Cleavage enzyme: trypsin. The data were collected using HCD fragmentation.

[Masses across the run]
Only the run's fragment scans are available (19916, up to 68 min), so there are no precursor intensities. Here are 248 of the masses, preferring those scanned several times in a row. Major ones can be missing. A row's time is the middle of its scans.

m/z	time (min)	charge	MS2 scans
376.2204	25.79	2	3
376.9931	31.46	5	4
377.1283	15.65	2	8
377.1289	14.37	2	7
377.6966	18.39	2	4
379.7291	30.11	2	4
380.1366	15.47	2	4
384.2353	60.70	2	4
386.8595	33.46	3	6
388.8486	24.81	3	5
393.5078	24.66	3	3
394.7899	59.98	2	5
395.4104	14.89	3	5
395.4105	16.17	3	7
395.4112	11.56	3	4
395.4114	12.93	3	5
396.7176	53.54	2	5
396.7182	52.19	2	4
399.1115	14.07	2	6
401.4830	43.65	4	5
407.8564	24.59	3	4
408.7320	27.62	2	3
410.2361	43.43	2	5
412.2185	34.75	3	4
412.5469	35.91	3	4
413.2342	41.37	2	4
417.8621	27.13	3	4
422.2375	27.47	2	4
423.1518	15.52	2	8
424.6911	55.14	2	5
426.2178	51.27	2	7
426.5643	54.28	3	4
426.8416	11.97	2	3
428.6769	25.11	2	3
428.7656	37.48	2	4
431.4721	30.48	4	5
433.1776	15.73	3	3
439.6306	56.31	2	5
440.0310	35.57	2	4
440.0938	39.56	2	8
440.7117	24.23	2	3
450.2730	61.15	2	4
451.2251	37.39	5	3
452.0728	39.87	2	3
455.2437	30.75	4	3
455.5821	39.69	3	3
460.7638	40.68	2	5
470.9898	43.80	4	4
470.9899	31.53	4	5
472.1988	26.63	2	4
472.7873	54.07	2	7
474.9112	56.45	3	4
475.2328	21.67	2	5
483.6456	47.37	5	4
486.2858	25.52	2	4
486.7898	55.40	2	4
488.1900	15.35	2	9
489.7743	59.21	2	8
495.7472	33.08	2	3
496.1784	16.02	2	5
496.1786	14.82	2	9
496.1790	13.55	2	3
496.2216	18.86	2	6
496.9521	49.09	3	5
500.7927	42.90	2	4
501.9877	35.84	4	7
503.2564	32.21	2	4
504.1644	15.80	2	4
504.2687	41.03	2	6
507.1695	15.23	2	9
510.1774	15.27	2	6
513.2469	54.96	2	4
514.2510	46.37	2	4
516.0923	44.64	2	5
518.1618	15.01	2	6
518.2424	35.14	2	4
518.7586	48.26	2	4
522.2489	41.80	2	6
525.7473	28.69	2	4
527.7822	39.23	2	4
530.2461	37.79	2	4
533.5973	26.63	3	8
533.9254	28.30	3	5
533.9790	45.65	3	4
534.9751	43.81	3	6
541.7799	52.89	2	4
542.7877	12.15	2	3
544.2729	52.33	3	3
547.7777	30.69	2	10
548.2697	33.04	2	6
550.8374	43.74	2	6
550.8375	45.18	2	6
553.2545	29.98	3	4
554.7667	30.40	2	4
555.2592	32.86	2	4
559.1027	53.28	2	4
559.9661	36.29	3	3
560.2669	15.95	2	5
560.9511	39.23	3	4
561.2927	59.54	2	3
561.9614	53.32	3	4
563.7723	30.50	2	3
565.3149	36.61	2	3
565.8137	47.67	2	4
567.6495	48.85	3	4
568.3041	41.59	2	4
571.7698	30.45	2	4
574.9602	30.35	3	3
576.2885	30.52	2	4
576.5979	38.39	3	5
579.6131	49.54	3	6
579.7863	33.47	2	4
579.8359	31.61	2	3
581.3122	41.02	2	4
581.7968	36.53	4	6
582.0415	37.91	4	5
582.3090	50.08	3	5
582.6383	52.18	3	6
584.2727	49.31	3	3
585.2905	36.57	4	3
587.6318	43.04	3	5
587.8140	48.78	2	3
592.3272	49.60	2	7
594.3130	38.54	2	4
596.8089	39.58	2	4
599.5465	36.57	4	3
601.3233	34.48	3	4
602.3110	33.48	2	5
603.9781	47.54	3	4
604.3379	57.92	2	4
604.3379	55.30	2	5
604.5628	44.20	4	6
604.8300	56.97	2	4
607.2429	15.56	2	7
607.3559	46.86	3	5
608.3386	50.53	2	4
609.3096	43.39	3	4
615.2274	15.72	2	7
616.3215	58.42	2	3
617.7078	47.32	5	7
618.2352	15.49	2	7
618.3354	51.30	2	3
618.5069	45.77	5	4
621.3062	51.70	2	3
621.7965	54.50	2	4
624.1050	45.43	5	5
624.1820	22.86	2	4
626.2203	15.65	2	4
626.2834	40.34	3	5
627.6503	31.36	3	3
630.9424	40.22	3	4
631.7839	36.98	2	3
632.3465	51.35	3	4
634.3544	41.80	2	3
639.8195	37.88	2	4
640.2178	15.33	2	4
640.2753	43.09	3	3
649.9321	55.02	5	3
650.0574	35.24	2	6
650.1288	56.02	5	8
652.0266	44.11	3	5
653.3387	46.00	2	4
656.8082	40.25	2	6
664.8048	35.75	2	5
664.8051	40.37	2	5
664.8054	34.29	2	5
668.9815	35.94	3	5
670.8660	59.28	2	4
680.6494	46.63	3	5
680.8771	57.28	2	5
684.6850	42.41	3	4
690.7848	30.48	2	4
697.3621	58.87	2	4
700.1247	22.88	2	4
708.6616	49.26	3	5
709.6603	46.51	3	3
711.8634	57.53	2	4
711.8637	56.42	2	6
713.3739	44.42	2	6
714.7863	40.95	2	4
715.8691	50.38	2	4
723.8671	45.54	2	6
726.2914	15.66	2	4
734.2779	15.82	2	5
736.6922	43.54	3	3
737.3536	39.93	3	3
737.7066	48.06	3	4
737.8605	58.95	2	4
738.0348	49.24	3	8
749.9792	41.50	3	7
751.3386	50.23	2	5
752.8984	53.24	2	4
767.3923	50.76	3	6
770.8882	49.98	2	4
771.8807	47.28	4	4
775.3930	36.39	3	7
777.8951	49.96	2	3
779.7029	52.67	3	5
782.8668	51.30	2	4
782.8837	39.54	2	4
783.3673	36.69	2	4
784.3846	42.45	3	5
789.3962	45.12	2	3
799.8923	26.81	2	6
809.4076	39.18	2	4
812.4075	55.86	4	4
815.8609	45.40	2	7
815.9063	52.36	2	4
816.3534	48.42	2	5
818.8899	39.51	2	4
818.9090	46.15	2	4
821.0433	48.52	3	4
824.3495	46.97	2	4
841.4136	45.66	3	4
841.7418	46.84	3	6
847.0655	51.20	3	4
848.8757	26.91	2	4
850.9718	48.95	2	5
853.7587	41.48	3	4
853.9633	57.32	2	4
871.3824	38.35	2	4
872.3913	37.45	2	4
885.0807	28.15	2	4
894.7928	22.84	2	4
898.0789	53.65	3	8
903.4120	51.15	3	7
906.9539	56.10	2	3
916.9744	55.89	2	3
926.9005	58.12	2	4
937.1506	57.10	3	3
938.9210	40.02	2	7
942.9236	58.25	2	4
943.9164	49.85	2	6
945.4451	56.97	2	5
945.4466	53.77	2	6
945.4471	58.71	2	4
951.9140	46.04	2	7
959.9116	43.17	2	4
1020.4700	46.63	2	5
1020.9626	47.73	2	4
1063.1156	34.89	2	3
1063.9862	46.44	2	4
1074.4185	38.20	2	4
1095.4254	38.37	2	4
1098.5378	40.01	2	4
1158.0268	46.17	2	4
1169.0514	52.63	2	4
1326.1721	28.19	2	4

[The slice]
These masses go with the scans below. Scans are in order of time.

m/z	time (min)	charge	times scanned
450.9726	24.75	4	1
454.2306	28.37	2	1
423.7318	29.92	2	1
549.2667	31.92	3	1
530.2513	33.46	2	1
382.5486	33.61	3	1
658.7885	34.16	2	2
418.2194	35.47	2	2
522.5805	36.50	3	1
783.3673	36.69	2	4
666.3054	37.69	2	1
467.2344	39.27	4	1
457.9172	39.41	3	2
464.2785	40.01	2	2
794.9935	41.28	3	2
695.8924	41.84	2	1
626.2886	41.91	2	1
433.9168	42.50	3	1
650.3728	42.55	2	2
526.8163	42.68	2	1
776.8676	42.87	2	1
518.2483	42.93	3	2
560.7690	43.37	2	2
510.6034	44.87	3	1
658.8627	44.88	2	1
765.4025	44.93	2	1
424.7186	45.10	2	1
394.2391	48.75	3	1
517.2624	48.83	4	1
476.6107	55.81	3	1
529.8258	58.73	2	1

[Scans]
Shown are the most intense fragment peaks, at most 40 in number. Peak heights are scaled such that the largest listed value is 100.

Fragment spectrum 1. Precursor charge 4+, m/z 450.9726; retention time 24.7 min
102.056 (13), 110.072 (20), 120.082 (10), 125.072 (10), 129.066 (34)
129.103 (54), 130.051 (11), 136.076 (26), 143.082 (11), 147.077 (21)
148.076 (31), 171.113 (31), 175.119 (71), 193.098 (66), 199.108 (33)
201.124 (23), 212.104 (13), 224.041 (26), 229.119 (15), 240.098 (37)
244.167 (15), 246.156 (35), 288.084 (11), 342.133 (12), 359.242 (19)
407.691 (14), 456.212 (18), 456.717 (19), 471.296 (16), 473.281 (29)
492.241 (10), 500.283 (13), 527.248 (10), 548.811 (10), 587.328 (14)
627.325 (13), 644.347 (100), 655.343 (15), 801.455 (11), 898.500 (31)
Peak annotations:
244.167 y2 +PK
801.455 y7
898.500 y8 +P
500.283 y9++ +T
548.811 y10++ +P
229.119 b2 +VE
129.103 y1-H2O
201.124 a2
102.056 immonium E
Putative peptide: VEN[Deamidated]GDSTPTPEDGKKPK as its M+1 isotope (90%)

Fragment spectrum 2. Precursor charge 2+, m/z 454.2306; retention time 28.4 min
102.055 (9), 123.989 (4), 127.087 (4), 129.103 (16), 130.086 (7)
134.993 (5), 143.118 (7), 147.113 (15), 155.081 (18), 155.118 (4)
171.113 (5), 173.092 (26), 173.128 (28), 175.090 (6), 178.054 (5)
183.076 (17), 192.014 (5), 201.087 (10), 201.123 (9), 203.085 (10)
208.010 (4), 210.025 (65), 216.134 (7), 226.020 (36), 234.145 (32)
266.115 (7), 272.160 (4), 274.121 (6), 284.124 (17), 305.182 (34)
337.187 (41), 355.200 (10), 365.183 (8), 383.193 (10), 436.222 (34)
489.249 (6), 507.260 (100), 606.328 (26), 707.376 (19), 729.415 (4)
Peak annotations:
147.113 y1 +K
234.145 y2 +S
305.182 y3 +A
436.222 y4 +M
507.260 y5 +A
606.328 y6 +V
707.376 y7 +T
201.087 b2 +EA
129.103 y1-H2O
130.086 y1-NH3
216.134 y2-H2O
489.249 y5-H2O
183.076 b2-H2O
284.124 b3-H2O
383.193 b4-H2O
102.055 a1
173.092 a2
143.118 int. VA-CO
171.113 int. VA
173.128 int. TV-CO
175.090 int. AM-CO
201.123 int. TV
203.085 int. AM
272.160 int. ATV
274.121 int. AMA
Putative peptide: EATVAMASK (99%)

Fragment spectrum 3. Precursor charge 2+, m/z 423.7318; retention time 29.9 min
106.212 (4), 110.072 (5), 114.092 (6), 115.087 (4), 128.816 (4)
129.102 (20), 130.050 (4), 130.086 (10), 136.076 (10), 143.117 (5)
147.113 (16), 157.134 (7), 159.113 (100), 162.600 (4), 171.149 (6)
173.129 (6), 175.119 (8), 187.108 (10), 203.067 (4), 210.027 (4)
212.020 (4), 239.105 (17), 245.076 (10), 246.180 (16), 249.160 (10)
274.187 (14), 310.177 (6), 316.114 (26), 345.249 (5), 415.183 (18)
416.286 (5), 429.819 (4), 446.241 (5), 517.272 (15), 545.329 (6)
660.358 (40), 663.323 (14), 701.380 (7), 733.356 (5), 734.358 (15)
Peak annotations:
147.113 y1 +K
246.180 y2 +V
345.249 y3 +V
416.286 y4 +A
545.329 y5 +E
660.358 y6 +D
187.108 b2 +SV
129.102 y1-H2O
130.086 y1-NH3
159.113 a2
245.076 int. DE
316.114 int. DEA
415.183 int. VDEA
Putative peptide: SVDEAVVK (95%)

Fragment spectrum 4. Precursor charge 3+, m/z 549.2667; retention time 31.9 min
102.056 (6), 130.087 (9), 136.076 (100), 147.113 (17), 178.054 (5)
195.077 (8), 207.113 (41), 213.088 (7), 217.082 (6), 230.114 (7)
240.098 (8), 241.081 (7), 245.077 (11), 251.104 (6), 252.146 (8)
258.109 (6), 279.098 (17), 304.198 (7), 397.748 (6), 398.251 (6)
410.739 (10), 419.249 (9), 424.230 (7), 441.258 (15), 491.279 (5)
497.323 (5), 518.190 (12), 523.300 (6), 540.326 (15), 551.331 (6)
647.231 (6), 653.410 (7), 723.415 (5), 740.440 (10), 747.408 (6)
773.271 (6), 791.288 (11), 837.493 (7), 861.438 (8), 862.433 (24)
Peak annotations:
147.113 y1 +K
304.198 y2 +R[Deamidated]
441.258 y3 +H
540.326 y4 +V
653.410 y5 +I
740.440 y6 +S
837.493 y7 +P
419.249 y7++
491.279 y9++ +SG
258.109 b2 +QE
130.087 y1-NH3
424.230 y3-NH3
523.300 y4-NH3
723.415 y6-NH3
410.739 y7-NH3++
240.098 b2-H2O
241.081 b2-NH3
518.190 b4-H2O
647.231 b5-H2O
791.288 b7-H2O
230.114 a2
217.082 int. ES
245.077 int. DE
251.104 int. YD-CO
279.098 int. YD
102.056 immonium E
136.076 immonium Y
Putative peptide: QEYDESGPSIVHR[Deamidated]K (90%)

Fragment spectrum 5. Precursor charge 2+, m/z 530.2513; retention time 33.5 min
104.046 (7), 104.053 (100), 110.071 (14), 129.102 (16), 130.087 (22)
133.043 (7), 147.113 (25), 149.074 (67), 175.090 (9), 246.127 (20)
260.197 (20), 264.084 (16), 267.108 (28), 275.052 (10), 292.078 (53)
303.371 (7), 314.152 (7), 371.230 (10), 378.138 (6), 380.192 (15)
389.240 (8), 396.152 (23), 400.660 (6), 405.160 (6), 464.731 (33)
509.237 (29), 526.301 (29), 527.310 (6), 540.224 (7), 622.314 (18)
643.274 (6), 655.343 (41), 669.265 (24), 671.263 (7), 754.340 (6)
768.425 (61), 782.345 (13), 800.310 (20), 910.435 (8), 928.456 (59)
Peak annotations:
147.113 y1 +K
260.197 y2 +L
526.301 y4 +EH
768.425 y6 +EI
928.456 y7 +C[Carbamidomethyl]
464.731 y7++
292.078 b2 +MC[Carbamidomethyl]
800.310 b6
400.660 b6++
129.102 y1-H2O
130.087 y1-NH3
910.435 y7-H2O
264.084 a2
267.108 int. EH
380.192 int. IEH
509.237 int. EIEH
104.053 immonium M
110.071 immonium H
133.043 immonium C(cam)
Putative peptide: MC[Carbamidomethyl]EIEHLK (50%) / MC[Carbamidomethyl]EIHELK (40%) / MC[Carbamidomethyl]IEEHLK (5%)
The order of two neighbouring residues is in doubt.

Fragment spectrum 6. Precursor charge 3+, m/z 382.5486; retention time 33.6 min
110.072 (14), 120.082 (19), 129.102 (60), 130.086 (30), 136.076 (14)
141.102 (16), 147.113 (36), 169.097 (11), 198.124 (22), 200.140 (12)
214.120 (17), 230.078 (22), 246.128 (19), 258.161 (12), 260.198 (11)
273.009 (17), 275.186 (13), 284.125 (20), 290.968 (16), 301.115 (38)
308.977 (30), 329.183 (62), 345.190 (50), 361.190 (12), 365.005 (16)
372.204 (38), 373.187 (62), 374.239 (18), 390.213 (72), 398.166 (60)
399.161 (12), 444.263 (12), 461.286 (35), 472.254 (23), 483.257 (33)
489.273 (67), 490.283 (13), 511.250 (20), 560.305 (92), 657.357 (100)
Peak annotations:
147.113 y1 +K
260.198 y2 +I
374.239 y3 +N
560.305 y5 +AD
657.357 y6 +P
329.183 y6++
390.213 b3 +KFN
129.102 y1-H2O
130.086 y1-NH3
258.161 b2-H2O
372.204 b3-H2O
373.187 b3-NH3
472.254 b4-NH3
141.102 int. PA-CO
169.097 int. PA
214.120 int. NV
230.078 int. DN
284.125 int. PAD
301.115 int. ADN
361.190 int. FNV
398.166 int. PADN
511.250 int. PADNI
120.082 immonium F
Putative peptide: KFNVPADNIK (99%)

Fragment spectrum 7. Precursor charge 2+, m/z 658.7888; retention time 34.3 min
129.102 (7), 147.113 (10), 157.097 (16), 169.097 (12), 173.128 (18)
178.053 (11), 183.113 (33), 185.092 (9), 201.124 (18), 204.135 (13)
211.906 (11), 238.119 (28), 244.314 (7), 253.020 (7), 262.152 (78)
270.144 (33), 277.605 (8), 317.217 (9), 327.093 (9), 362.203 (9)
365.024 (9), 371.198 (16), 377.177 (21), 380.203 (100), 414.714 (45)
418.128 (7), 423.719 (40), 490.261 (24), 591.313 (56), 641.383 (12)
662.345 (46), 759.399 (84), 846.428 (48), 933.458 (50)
Peak annotations: no ion series assigned
Putative peptide: unidentified

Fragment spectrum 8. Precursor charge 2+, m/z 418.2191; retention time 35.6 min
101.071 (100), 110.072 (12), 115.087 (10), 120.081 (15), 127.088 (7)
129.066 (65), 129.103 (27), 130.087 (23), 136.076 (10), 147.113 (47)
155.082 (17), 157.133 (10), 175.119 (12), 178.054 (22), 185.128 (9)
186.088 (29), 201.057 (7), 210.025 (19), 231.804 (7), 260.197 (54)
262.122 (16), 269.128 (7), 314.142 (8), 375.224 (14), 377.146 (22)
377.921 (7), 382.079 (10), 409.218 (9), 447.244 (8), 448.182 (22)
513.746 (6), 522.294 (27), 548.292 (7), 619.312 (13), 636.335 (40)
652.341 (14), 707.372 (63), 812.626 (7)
Peak annotations:
147.113 y1 +K
260.197 y2 +I
375.224 y3 +D
522.294 y4 +F
636.335 y5 +N
707.372 y6 +A
129.066 b2 +GA
314.142 b4 +AN
129.103 y1-H2O
130.087 y1-NH3
619.312 y5-NH3
101.071 a2
409.218 parent-H2O++
186.088 int. AN
377.146 int. NFD
448.182 int. ANFD
120.081 immonium F
Putative peptide: GAANFDIK (99%)

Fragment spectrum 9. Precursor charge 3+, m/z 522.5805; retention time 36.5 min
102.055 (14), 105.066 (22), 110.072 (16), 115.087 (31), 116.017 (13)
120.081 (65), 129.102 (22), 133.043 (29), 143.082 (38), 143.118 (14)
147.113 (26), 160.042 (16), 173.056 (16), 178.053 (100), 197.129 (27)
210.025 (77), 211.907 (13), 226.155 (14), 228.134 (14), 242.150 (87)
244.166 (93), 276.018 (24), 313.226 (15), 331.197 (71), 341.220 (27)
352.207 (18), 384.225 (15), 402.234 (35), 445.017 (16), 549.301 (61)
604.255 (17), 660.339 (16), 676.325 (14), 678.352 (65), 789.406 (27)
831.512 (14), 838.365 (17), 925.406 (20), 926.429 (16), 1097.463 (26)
Peak annotations:
147.113 y1 +K
244.166 y2 +P
331.197 y3 +S
402.234 y4 +A
549.301 y5 +F
678.352 y6 +E
838.365 y7 +C[Carbamidomethyl]
925.406 y8 +S
1097.463 y10 +GD
143.082 b2 +AA
242.150 b3 +V
341.220 b4 +V
129.102 y1-H2O
226.155 y2-H2O
384.225 y4-H2O
660.339 y6-H2O
604.255 y11-H2O++
115.087 a2
313.226 a4
173.056 int. GD
228.134 int. VQ
102.055 immonium E
120.081 immonium F
133.043 immonium C(cam)
Putative peptide: AAVVQGDSC[Carbamidomethyl]EFASPK (99%)

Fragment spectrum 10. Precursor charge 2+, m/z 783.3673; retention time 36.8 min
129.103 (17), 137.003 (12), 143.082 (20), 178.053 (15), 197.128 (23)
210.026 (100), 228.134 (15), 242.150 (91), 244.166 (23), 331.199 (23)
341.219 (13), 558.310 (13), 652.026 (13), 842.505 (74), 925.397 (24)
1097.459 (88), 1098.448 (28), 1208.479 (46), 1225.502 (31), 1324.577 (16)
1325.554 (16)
Same neutral mass as scan 9, at another charge and at about the same time. Recurring here: that scan's b2, b3, b4, y2, y3 and y10.
Peak annotations:
244.166 y2 +PK
331.199 y3 +S
1097.459 y10
1324.577 y12 +VQ
143.082 b2 +AA
242.150 b3 +V
341.219 b4 +V
129.103 y1-H2O
1208.479 y11-NH3
228.134 int. VQ
Putative peptide: AAVVQGDSC[Carbamidomethyl]EFASPK (99%)

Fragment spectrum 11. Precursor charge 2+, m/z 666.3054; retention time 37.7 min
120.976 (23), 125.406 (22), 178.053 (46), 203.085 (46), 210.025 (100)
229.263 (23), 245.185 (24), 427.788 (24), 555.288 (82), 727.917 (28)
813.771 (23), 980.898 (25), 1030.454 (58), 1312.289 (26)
Peak annotations:
555.288 y5
1030.454 y9
203.085 b2 +AM
Putative peptide: AMVTC[Carbamidomethyl]VDPDAPR (90%)

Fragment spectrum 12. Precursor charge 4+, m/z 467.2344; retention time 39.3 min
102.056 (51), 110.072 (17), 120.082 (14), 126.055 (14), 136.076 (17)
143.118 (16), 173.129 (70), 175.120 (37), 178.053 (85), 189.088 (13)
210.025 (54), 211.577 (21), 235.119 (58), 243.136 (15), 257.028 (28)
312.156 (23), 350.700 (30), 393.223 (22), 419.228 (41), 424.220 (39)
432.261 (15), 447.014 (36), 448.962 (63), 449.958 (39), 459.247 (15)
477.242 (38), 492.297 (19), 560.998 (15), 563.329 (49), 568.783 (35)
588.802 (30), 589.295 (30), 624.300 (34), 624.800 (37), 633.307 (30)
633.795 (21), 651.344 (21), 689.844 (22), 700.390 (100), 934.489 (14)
Peak annotations:
175.120 y1 +R
393.223 y3 +AF
492.297 y4 +V
563.329 y5 +A
700.390 y6 +H
350.700 y6++
419.228 y7++ +H
934.489 y8 +P
568.783 y10++ +SD
633.307 y11++ +E
689.844 y12++ +L
459.247 y8-NH3++
624.300 y11-H2O++
624.800 y11-NH3++
312.156 b3-H2O
102.056 a1
189.088 a2
235.119 int. PH
243.136 int. LE
110.072 immonium H
120.082 immonium F
Putative peptide: ESIASLESDPHHAVAFR (99%)

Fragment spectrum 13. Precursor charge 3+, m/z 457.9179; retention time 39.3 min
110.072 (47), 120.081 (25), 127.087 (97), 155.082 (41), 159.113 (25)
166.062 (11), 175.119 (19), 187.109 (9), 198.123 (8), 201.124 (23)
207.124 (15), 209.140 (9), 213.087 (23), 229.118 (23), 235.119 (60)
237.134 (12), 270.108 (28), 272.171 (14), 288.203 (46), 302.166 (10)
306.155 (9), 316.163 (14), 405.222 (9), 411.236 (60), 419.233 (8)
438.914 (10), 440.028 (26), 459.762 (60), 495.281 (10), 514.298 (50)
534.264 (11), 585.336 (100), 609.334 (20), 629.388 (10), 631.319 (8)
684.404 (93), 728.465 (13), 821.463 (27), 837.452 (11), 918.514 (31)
Peak annotations:
175.119 y1 +R
288.203 y2 +L
514.298 y4 +PE
585.336 y5 +A
684.404 y6 +V
821.463 y7 +H
411.236 y7++
918.514 y8 +P
459.762 y8++
495.281 y9++ +A
609.334 y11++ +DL
438.914 y12+++ +P
155.082 b2 +GP
270.108 b3 +D
127.087 a2
201.124 int. DL-CO
207.124 int. PH-CO
209.140 int. HV-CO
213.087 int. PD
229.118 int. DL
235.119 int. PH
237.134 int. HV
306.155 int. APH
405.222 int. APHV
631.319 int. PDLAPH
110.072 immonium H
Putative peptide: GPDLAPHVAPELR (99%)

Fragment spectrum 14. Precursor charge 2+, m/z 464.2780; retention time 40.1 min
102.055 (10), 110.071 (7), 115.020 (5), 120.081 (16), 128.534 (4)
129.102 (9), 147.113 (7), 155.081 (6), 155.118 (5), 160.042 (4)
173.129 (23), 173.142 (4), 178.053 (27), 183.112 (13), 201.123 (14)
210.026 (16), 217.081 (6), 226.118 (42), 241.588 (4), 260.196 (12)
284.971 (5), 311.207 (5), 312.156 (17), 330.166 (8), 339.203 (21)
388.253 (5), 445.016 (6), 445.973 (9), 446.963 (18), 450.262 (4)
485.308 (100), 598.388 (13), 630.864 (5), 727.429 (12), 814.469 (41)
Peak annotations:
147.113 y1 +K
260.196 y2 +I
388.253 y3 +Q
485.308 y4 +P
598.388 y5 +I
727.429 y6 +E
814.469 y7 +S
201.123 b2 +LS
330.166 b3 +E
129.102 y1-H2O
183.112 b2-H2O
312.156 b3-H2O
173.129 a2
217.081 int. SE
226.118 int. PQ
339.203 int. IPQ
102.055 immonium E
Putative peptide: LSEIPQIK (99%)

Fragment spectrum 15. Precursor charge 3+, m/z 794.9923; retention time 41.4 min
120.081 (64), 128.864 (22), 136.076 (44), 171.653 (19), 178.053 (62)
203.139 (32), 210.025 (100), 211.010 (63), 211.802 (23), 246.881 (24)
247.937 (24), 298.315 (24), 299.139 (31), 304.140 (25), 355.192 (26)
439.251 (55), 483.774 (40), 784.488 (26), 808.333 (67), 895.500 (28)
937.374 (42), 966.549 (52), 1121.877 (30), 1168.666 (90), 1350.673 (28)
Peak annotations: no ion series assigned
Putative peptide: none found

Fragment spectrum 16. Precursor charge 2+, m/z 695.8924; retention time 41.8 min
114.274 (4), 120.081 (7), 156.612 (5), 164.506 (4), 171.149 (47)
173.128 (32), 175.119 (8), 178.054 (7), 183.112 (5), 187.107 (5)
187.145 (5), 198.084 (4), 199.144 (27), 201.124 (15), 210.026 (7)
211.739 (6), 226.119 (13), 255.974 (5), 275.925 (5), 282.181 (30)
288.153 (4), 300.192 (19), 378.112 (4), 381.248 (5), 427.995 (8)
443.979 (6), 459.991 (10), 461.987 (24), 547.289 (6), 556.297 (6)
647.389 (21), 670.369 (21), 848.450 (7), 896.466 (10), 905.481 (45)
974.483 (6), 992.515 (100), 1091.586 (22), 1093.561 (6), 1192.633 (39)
Peak annotations:
175.119 y1 +R
647.389 y5
905.481 y8 +GSN
992.515 y9 +S
1091.586 y10 +V
1192.633 y11 +T
199.144 b2 +VV
300.192 b3 +T
282.181 b3-H2O
381.248 b4-H2O
171.149 a2
173.128 int. VT-CO
183.112 int. VT-H2O
187.107 int. VS
201.124 int. VT
288.153 int. TVS
Putative peptide: VVTVSGSNPYLVR (90%)

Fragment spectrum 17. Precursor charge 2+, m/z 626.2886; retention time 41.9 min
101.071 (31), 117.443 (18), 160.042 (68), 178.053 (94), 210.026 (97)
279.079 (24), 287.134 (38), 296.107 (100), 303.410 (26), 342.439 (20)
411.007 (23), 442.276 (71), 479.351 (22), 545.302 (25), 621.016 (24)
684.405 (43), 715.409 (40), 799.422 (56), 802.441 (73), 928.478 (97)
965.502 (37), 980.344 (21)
Peak annotations:
442.276 y4
684.405 y6 +LE
799.422 y7 +D
928.478 y8 +E
296.107 a2
Putative peptide: C[Carbamidomethyl]YEDLEPIGR (90%)

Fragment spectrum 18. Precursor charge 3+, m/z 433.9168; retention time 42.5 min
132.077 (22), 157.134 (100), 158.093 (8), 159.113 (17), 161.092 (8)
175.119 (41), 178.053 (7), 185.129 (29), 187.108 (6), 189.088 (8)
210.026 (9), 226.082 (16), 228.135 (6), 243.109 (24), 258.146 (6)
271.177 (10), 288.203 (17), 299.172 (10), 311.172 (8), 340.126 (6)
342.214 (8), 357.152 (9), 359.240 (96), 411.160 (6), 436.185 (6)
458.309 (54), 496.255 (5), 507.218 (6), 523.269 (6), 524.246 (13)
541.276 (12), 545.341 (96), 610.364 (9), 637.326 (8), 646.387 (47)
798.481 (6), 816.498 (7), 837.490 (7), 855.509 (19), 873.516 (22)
Peak annotations:
175.119 y1 +R
288.203 y2 +L
359.240 y3 +A
458.309 y4 +V
545.341 y5 +S
646.387 y6 +T
816.498 y8 +GL
873.516 y9 +G
185.129 b2 +AI
299.172 b3 +N
541.276 b6 +QGG
158.093 y1-NH3
342.214 y3-NH3
798.481 y8-H2O
855.509 y9-H2O
524.246 b6-NH3
637.326 b7-NH3
157.134 a2
271.177 a3
159.113 int. SV-CO
161.092 int. TS-CO
187.108 int. SV
189.088 int. TS
228.135 int. IN
243.109 int. NQ
258.146 int. SVA
357.152 int. NQGG
Putative peptide: AINQGGLTSVALR (99%)

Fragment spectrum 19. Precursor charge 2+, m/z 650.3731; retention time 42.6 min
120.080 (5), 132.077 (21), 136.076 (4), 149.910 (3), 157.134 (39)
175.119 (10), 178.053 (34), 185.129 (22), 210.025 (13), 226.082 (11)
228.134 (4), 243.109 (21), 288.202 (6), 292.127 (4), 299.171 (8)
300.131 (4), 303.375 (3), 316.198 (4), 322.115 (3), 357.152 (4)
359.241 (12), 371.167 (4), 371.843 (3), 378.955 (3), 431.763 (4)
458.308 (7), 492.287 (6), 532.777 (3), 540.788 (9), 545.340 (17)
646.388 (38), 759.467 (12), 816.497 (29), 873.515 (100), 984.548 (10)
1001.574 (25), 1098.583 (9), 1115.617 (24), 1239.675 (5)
The same neutral mass as scan 18, at another charge and at about the same time. Recurring here: that scan's y1, y2, y3, y4, y5, y6, y8 and y9.
Peak annotations:
175.119 y1 +R
288.202 y2 +L
359.241 y3 +A
458.308 y4 +V
545.340 y5 +S
646.388 y6 +T
759.467 y7 +L
816.497 y8 +G
873.515 y9 +G
1001.574 y10 +Q
1115.617 y11 +N
185.129 b2 +AI
299.171 b3 +N
984.548 y10-NH3
492.287 y10-H2O++
1098.583 y11-NH3
157.134 a2
228.134 int. IN
243.109 int. NQ
300.131 int. NQG
357.152 int. NQGG
Putative peptide: AINQGGLTSVALR (99%)

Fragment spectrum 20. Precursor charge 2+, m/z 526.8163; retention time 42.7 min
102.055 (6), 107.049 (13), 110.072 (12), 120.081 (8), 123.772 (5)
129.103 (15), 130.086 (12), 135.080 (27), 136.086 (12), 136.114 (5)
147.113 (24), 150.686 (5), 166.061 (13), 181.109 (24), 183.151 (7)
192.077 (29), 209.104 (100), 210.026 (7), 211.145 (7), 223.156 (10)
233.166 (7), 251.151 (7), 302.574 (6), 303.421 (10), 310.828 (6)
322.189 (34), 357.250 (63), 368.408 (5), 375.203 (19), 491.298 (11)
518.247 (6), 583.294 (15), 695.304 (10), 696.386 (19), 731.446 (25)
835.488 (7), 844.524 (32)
Peak annotations:
147.113 y1 +K
357.250 y3 +PL
731.446 y6 +FNI
844.524 y7 +I
491.298 y8++ +H
209.104 b2 +AH
322.189 b3 +I
583.294 b5 +FN
696.386 b6 +I
129.103 y1-H2O
130.086 y1-NH3
181.109 a2
183.151 int. IP-CO
211.145 int. IP
223.156 int. HI-CO
251.151 int. HI
375.203 int. IFN
110.072 immonium H
120.081 immonium F
Putative peptide: AHIFNIPLK (99%)

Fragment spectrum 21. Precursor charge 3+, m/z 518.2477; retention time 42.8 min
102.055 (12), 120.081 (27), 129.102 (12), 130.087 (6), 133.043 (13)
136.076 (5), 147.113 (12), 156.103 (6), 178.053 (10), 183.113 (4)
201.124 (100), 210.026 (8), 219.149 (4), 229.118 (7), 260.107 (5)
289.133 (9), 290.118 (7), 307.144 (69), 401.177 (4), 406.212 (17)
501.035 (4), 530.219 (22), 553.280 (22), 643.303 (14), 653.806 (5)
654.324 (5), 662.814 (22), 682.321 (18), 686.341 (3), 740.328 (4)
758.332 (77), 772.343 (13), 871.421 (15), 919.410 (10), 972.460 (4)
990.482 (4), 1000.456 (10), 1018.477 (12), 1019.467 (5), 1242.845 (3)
Peak annotations:
147.113 y1 +K
307.144 y2 +C[Carbamidomethyl]
406.212 y3 +V
553.280 y4 +F
682.321 y5 +E
662.814 y10++
229.118 b2 +DI
643.303 b5 +ERE
758.332 b6 +D
871.421 b7 +I
1000.456 b8 +E
129.102 y1-H2O
130.087 y1-NH3
289.133 y2-H2O
290.118 y2-NH3
653.806 y10-H2O++
740.328 b6-H2O
201.124 a2
972.460 a8
260.107 int. VC[Carbamidomethyl]
401.177 int. RED
530.219 int. ERED
102.055 immonium E
120.081 immonium F
133.043 immonium C(cam)
Putative peptide: DIEREDIEFVC[Carbamidomethyl]K (99%)

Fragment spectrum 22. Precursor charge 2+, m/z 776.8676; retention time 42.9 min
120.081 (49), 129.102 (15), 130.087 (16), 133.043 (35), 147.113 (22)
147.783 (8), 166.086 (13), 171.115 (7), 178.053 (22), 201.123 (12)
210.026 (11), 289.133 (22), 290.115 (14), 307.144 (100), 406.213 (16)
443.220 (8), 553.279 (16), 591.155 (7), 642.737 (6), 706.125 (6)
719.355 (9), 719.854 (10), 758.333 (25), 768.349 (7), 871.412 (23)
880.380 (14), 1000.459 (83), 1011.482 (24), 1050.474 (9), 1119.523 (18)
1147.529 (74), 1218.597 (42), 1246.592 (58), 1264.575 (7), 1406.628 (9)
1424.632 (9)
Same neutral mass as scan 21, at another charge and at about the same time. Shared peaks include that scan's b6, b7, b8, y1, y2, y3 and y4.
Peak annotations:
147.113 y1 +K
307.144 y2 +C[Carbamidomethyl]
406.213 y3 +V
553.279 y4 +F
719.355 y11++
758.333 b6
871.412 b7 +I
1000.459 b8 +E
1147.529 b9 +F
1246.592 b10 +V
1406.628 b11 +C[Carbamidomethyl]
129.102 y1-H2O
130.087 y1-NH3
289.133 y2-H2O
290.115 y2-NH3
201.123 a2
1218.597 a10
768.349 parent-NH3++
120.081 immonium F
133.043 immonium C(cam)
719.854 y11++ iso1
Putative peptide: DIEREDIEFVC[Carbamidomethyl]K (99%)

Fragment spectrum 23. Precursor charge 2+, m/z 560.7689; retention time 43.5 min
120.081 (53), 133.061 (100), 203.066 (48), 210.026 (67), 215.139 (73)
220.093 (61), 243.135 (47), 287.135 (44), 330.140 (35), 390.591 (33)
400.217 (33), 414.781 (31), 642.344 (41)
Peak annotations:
133.061 y1 +N
220.093 y2 +S
243.135 b2 +EI
642.344 b6
203.066 y2-NH3
330.140 y3-H2O
215.139 a2
287.135 int. TNA
400.217 int. ITNA
Putative peptide: EIITNAMQSN (90%)

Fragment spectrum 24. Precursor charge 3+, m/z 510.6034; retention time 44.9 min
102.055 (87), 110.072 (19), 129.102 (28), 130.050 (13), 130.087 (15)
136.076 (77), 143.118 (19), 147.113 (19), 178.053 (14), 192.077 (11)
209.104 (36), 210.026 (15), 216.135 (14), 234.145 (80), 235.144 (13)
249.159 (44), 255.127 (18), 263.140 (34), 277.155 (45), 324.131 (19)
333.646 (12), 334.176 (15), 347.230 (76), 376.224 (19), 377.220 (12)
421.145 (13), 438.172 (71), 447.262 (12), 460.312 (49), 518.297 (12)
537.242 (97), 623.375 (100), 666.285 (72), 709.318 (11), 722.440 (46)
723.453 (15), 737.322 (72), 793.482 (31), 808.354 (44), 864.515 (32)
Peak annotations:
147.113 y1 +K
234.145 y2 +S
347.230 y3 +L
460.312 y4 +I
623.375 y5 +Y
722.440 y6 +V
793.482 y7 +A
864.515 y8 +A
209.104 b2 +AH
324.131 b3 +D
438.172 b4 +N
537.242 b5 +V
666.285 b6 +E
333.646 b6++
737.322 b7 +A
808.354 b8 +A
129.102 y1-H2O
130.087 y1-NH3
216.135 y2-H2O
421.145 b4-NH3
235.144 int. VY-CO
249.159 int. YI-CO
263.140 int. VY
277.155 int. YI
334.176 int. AVY
376.224 int. VYI
447.262 int. AVYI
102.055 immonium E
110.072 immonium H
136.076 immonium Y
Putative peptide: AHDNVEAAVYILSK (99%)

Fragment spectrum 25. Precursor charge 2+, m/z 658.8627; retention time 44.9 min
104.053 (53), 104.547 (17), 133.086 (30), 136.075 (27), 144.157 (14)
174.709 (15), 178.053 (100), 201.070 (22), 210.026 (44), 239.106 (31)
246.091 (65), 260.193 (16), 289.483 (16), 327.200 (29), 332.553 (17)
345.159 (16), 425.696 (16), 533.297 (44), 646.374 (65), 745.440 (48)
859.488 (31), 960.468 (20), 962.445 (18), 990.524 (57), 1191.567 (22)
Peak annotations: no ion series assigned
Putative peptide: no confident match

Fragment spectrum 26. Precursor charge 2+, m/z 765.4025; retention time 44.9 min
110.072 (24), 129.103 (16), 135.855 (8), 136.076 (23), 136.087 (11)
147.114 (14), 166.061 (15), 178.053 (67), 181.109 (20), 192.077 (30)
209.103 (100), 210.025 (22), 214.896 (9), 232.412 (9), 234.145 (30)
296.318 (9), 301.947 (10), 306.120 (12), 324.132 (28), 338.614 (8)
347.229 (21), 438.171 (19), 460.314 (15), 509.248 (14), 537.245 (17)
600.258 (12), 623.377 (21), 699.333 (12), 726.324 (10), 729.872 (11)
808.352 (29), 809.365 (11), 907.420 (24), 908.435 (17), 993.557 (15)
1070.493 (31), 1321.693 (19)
The same neutral mass as scan 24, in a different charge state and at about the same time. Shared peaks include scan 24's b4, b5, b8, y1, y2, y3, y4 and y5.
Peak annotations:
147.114 y1 +K
234.145 y2 +S
347.229 y3 +L
460.314 y4 +I
623.377 y5 +Y
993.557 y9
1321.693 y12 +DNV
729.872 y13++ +H
209.103 b2 +AH
324.132 b3 +D
438.171 b4 +N
537.245 b5 +V
808.352 b8 +EAA
907.420 b9 +V
1070.493 b10 +Y
129.103 y1-H2O
306.120 b3-H2O
181.109 a2
509.248 a5
110.072 immonium H
136.076 immonium Y
Putative peptide: AHDNVEAAVYILSK (99%)

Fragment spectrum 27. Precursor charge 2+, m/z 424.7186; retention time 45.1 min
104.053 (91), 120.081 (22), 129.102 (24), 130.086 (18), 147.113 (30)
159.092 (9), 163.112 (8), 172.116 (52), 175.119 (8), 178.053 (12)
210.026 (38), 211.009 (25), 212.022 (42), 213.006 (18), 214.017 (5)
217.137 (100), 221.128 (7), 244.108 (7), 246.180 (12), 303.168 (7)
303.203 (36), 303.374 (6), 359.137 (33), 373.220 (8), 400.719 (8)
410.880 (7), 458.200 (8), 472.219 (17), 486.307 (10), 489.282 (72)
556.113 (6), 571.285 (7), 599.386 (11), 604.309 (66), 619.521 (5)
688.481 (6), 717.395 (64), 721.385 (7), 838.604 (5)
Peak annotations:
147.113 y1 +K
246.180 y2 +V
303.203 y3 +G
489.282 y4 +W
604.309 y5 +D
717.395 y6 +L
129.102 y1-H2O
130.086 y1-NH3
217.137 a2
244.108 int. WG
359.137 int. DWG
458.200 int. DWGV
472.219 int. LDWG
104.053 immonium M
159.092 immonium W
Putative peptide: MLDWGVK (99%)

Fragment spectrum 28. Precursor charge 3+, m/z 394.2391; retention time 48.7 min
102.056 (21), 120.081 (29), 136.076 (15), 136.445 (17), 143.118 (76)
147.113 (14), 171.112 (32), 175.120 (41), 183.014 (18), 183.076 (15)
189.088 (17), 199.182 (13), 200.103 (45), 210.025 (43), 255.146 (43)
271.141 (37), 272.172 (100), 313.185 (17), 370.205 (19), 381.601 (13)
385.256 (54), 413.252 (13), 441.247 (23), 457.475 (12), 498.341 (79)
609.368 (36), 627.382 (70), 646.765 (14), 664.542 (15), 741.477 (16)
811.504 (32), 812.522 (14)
Peak annotations:
175.120 y1 +R
272.172 y2 +P
385.256 y3 +I
498.341 y4 +I
627.382 y5 +E
811.504 y7 +AL
171.112 b2 +AV
370.205 b4 +AQ
441.247 b5 +A
255.146 y2-NH3
609.368 y5-H2O
143.118 a2
413.252 a5
200.103 int. AQ
271.141 int. AQA
313.185 int. QAL
102.056 immonium E
Putative peptide: AVAQALEIIPR (99%)

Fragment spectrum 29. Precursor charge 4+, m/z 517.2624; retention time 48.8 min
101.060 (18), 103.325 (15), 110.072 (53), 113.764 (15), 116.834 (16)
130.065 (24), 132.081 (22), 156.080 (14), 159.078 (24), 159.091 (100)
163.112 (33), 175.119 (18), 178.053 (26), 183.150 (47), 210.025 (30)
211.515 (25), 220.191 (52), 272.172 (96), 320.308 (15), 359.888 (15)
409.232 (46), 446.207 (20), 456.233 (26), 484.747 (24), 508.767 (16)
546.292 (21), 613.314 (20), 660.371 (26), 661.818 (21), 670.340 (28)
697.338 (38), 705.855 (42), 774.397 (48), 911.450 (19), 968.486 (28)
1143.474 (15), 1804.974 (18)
Peak annotations:
175.119 y1 +R
272.172 y2 +P
409.232 y3 +H
546.292 y4 +H
774.397 y6 +DI
911.450 y7 +H
456.233 y7++
968.486 y8 +G
484.747 y8++
613.314 y11++ +GSL
670.340 y12++ +N
705.855 y13++ +A
446.207 b4
661.818 y12-NH3++
697.338 y13-NH3++
159.078 int. SA
110.072 immonium H
159.091 immonium W
Putative peptide: WSATPIANGSLGHDIHHPR (99%)

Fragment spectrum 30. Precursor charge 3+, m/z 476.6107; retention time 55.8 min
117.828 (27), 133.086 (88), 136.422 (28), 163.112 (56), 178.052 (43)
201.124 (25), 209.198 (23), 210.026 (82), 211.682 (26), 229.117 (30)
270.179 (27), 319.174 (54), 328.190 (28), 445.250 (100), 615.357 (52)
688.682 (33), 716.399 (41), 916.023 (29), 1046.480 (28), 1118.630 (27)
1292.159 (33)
Peak annotations:
445.250 y5
615.357 y7 +GL
716.399 y8 +T
229.117 b2 +ID
328.190 b3 +V
201.124 a2
270.179 int. VGI
Putative peptide: IDVGILTTGLGAAAR (90%)

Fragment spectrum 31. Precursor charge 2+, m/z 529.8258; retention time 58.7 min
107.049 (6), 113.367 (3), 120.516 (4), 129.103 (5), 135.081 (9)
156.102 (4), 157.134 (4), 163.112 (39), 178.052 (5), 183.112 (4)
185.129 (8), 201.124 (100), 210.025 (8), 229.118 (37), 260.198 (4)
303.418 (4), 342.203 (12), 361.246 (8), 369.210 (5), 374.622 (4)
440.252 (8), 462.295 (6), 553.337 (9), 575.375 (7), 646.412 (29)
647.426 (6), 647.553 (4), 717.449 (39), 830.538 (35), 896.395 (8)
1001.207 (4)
Peak annotations:
260.198 y2 +IK
361.246 y3 +T
462.295 y4 +T
575.375 y5 +L
646.412 y6 +A
717.449 y7 +A
830.538 y8 +L
229.118 b2 +DI
342.203 b3 +L
129.103 y1-H2O
201.124 a2
157.134 int. LA-CO
185.129 int. LA
Putative peptide: DILAALTTIK (99%)

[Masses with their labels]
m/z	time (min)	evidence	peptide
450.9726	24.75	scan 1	VEN[Deamidated]GDSTPTPEDGKKPK as its M+1 isotope
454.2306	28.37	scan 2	EATVAMASK
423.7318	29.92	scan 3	SVDEAVVK
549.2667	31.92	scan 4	QEYDESGPSIVHR[Deamidated]K
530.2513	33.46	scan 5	MC[Carbamidomethyl]EIEHLK (uncertain)
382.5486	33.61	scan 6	KFNVPADNIK
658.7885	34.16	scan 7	unassigned
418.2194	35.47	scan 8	GAANFDIK
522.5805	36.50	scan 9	AAVVQGDSC[Carbamidomethyl]EFASPK
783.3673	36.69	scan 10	AAVVQGDSC[Carbamidomethyl]EFASPK
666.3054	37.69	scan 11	AMVTC[Carbamidomethyl]VDPDAPR
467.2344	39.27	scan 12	ESIASLESDPHHAVAFR
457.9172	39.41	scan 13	GPDLAPHVAPELR
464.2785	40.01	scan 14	LSEIPQIK
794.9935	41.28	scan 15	unassigned
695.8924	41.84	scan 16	VVTVSGSNPYLVR
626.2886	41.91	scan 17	C[Carbamidomethyl]YEDLEPIGR
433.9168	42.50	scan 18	AINQGGLTSVALR
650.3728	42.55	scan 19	AINQGGLTSVALR
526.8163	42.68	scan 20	AHIFNIPLK
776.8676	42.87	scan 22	DIEREDIEFVC[Carbamidomethyl]K
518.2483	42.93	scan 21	DIEREDIEFVC[Carbamidomethyl]K
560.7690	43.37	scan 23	EIITNAMQSN
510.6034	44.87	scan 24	AHDNVEAAVYILSK
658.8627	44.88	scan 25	unassigned
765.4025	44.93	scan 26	AHDNVEAAVYILSK
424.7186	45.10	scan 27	MLDWGVK
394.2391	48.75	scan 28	AVAQALEIIPR
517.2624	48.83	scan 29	WSATPIANGSLGHDIHHPR
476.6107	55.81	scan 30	IDVGILTTGLGAAAR
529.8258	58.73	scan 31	DILAALTTIK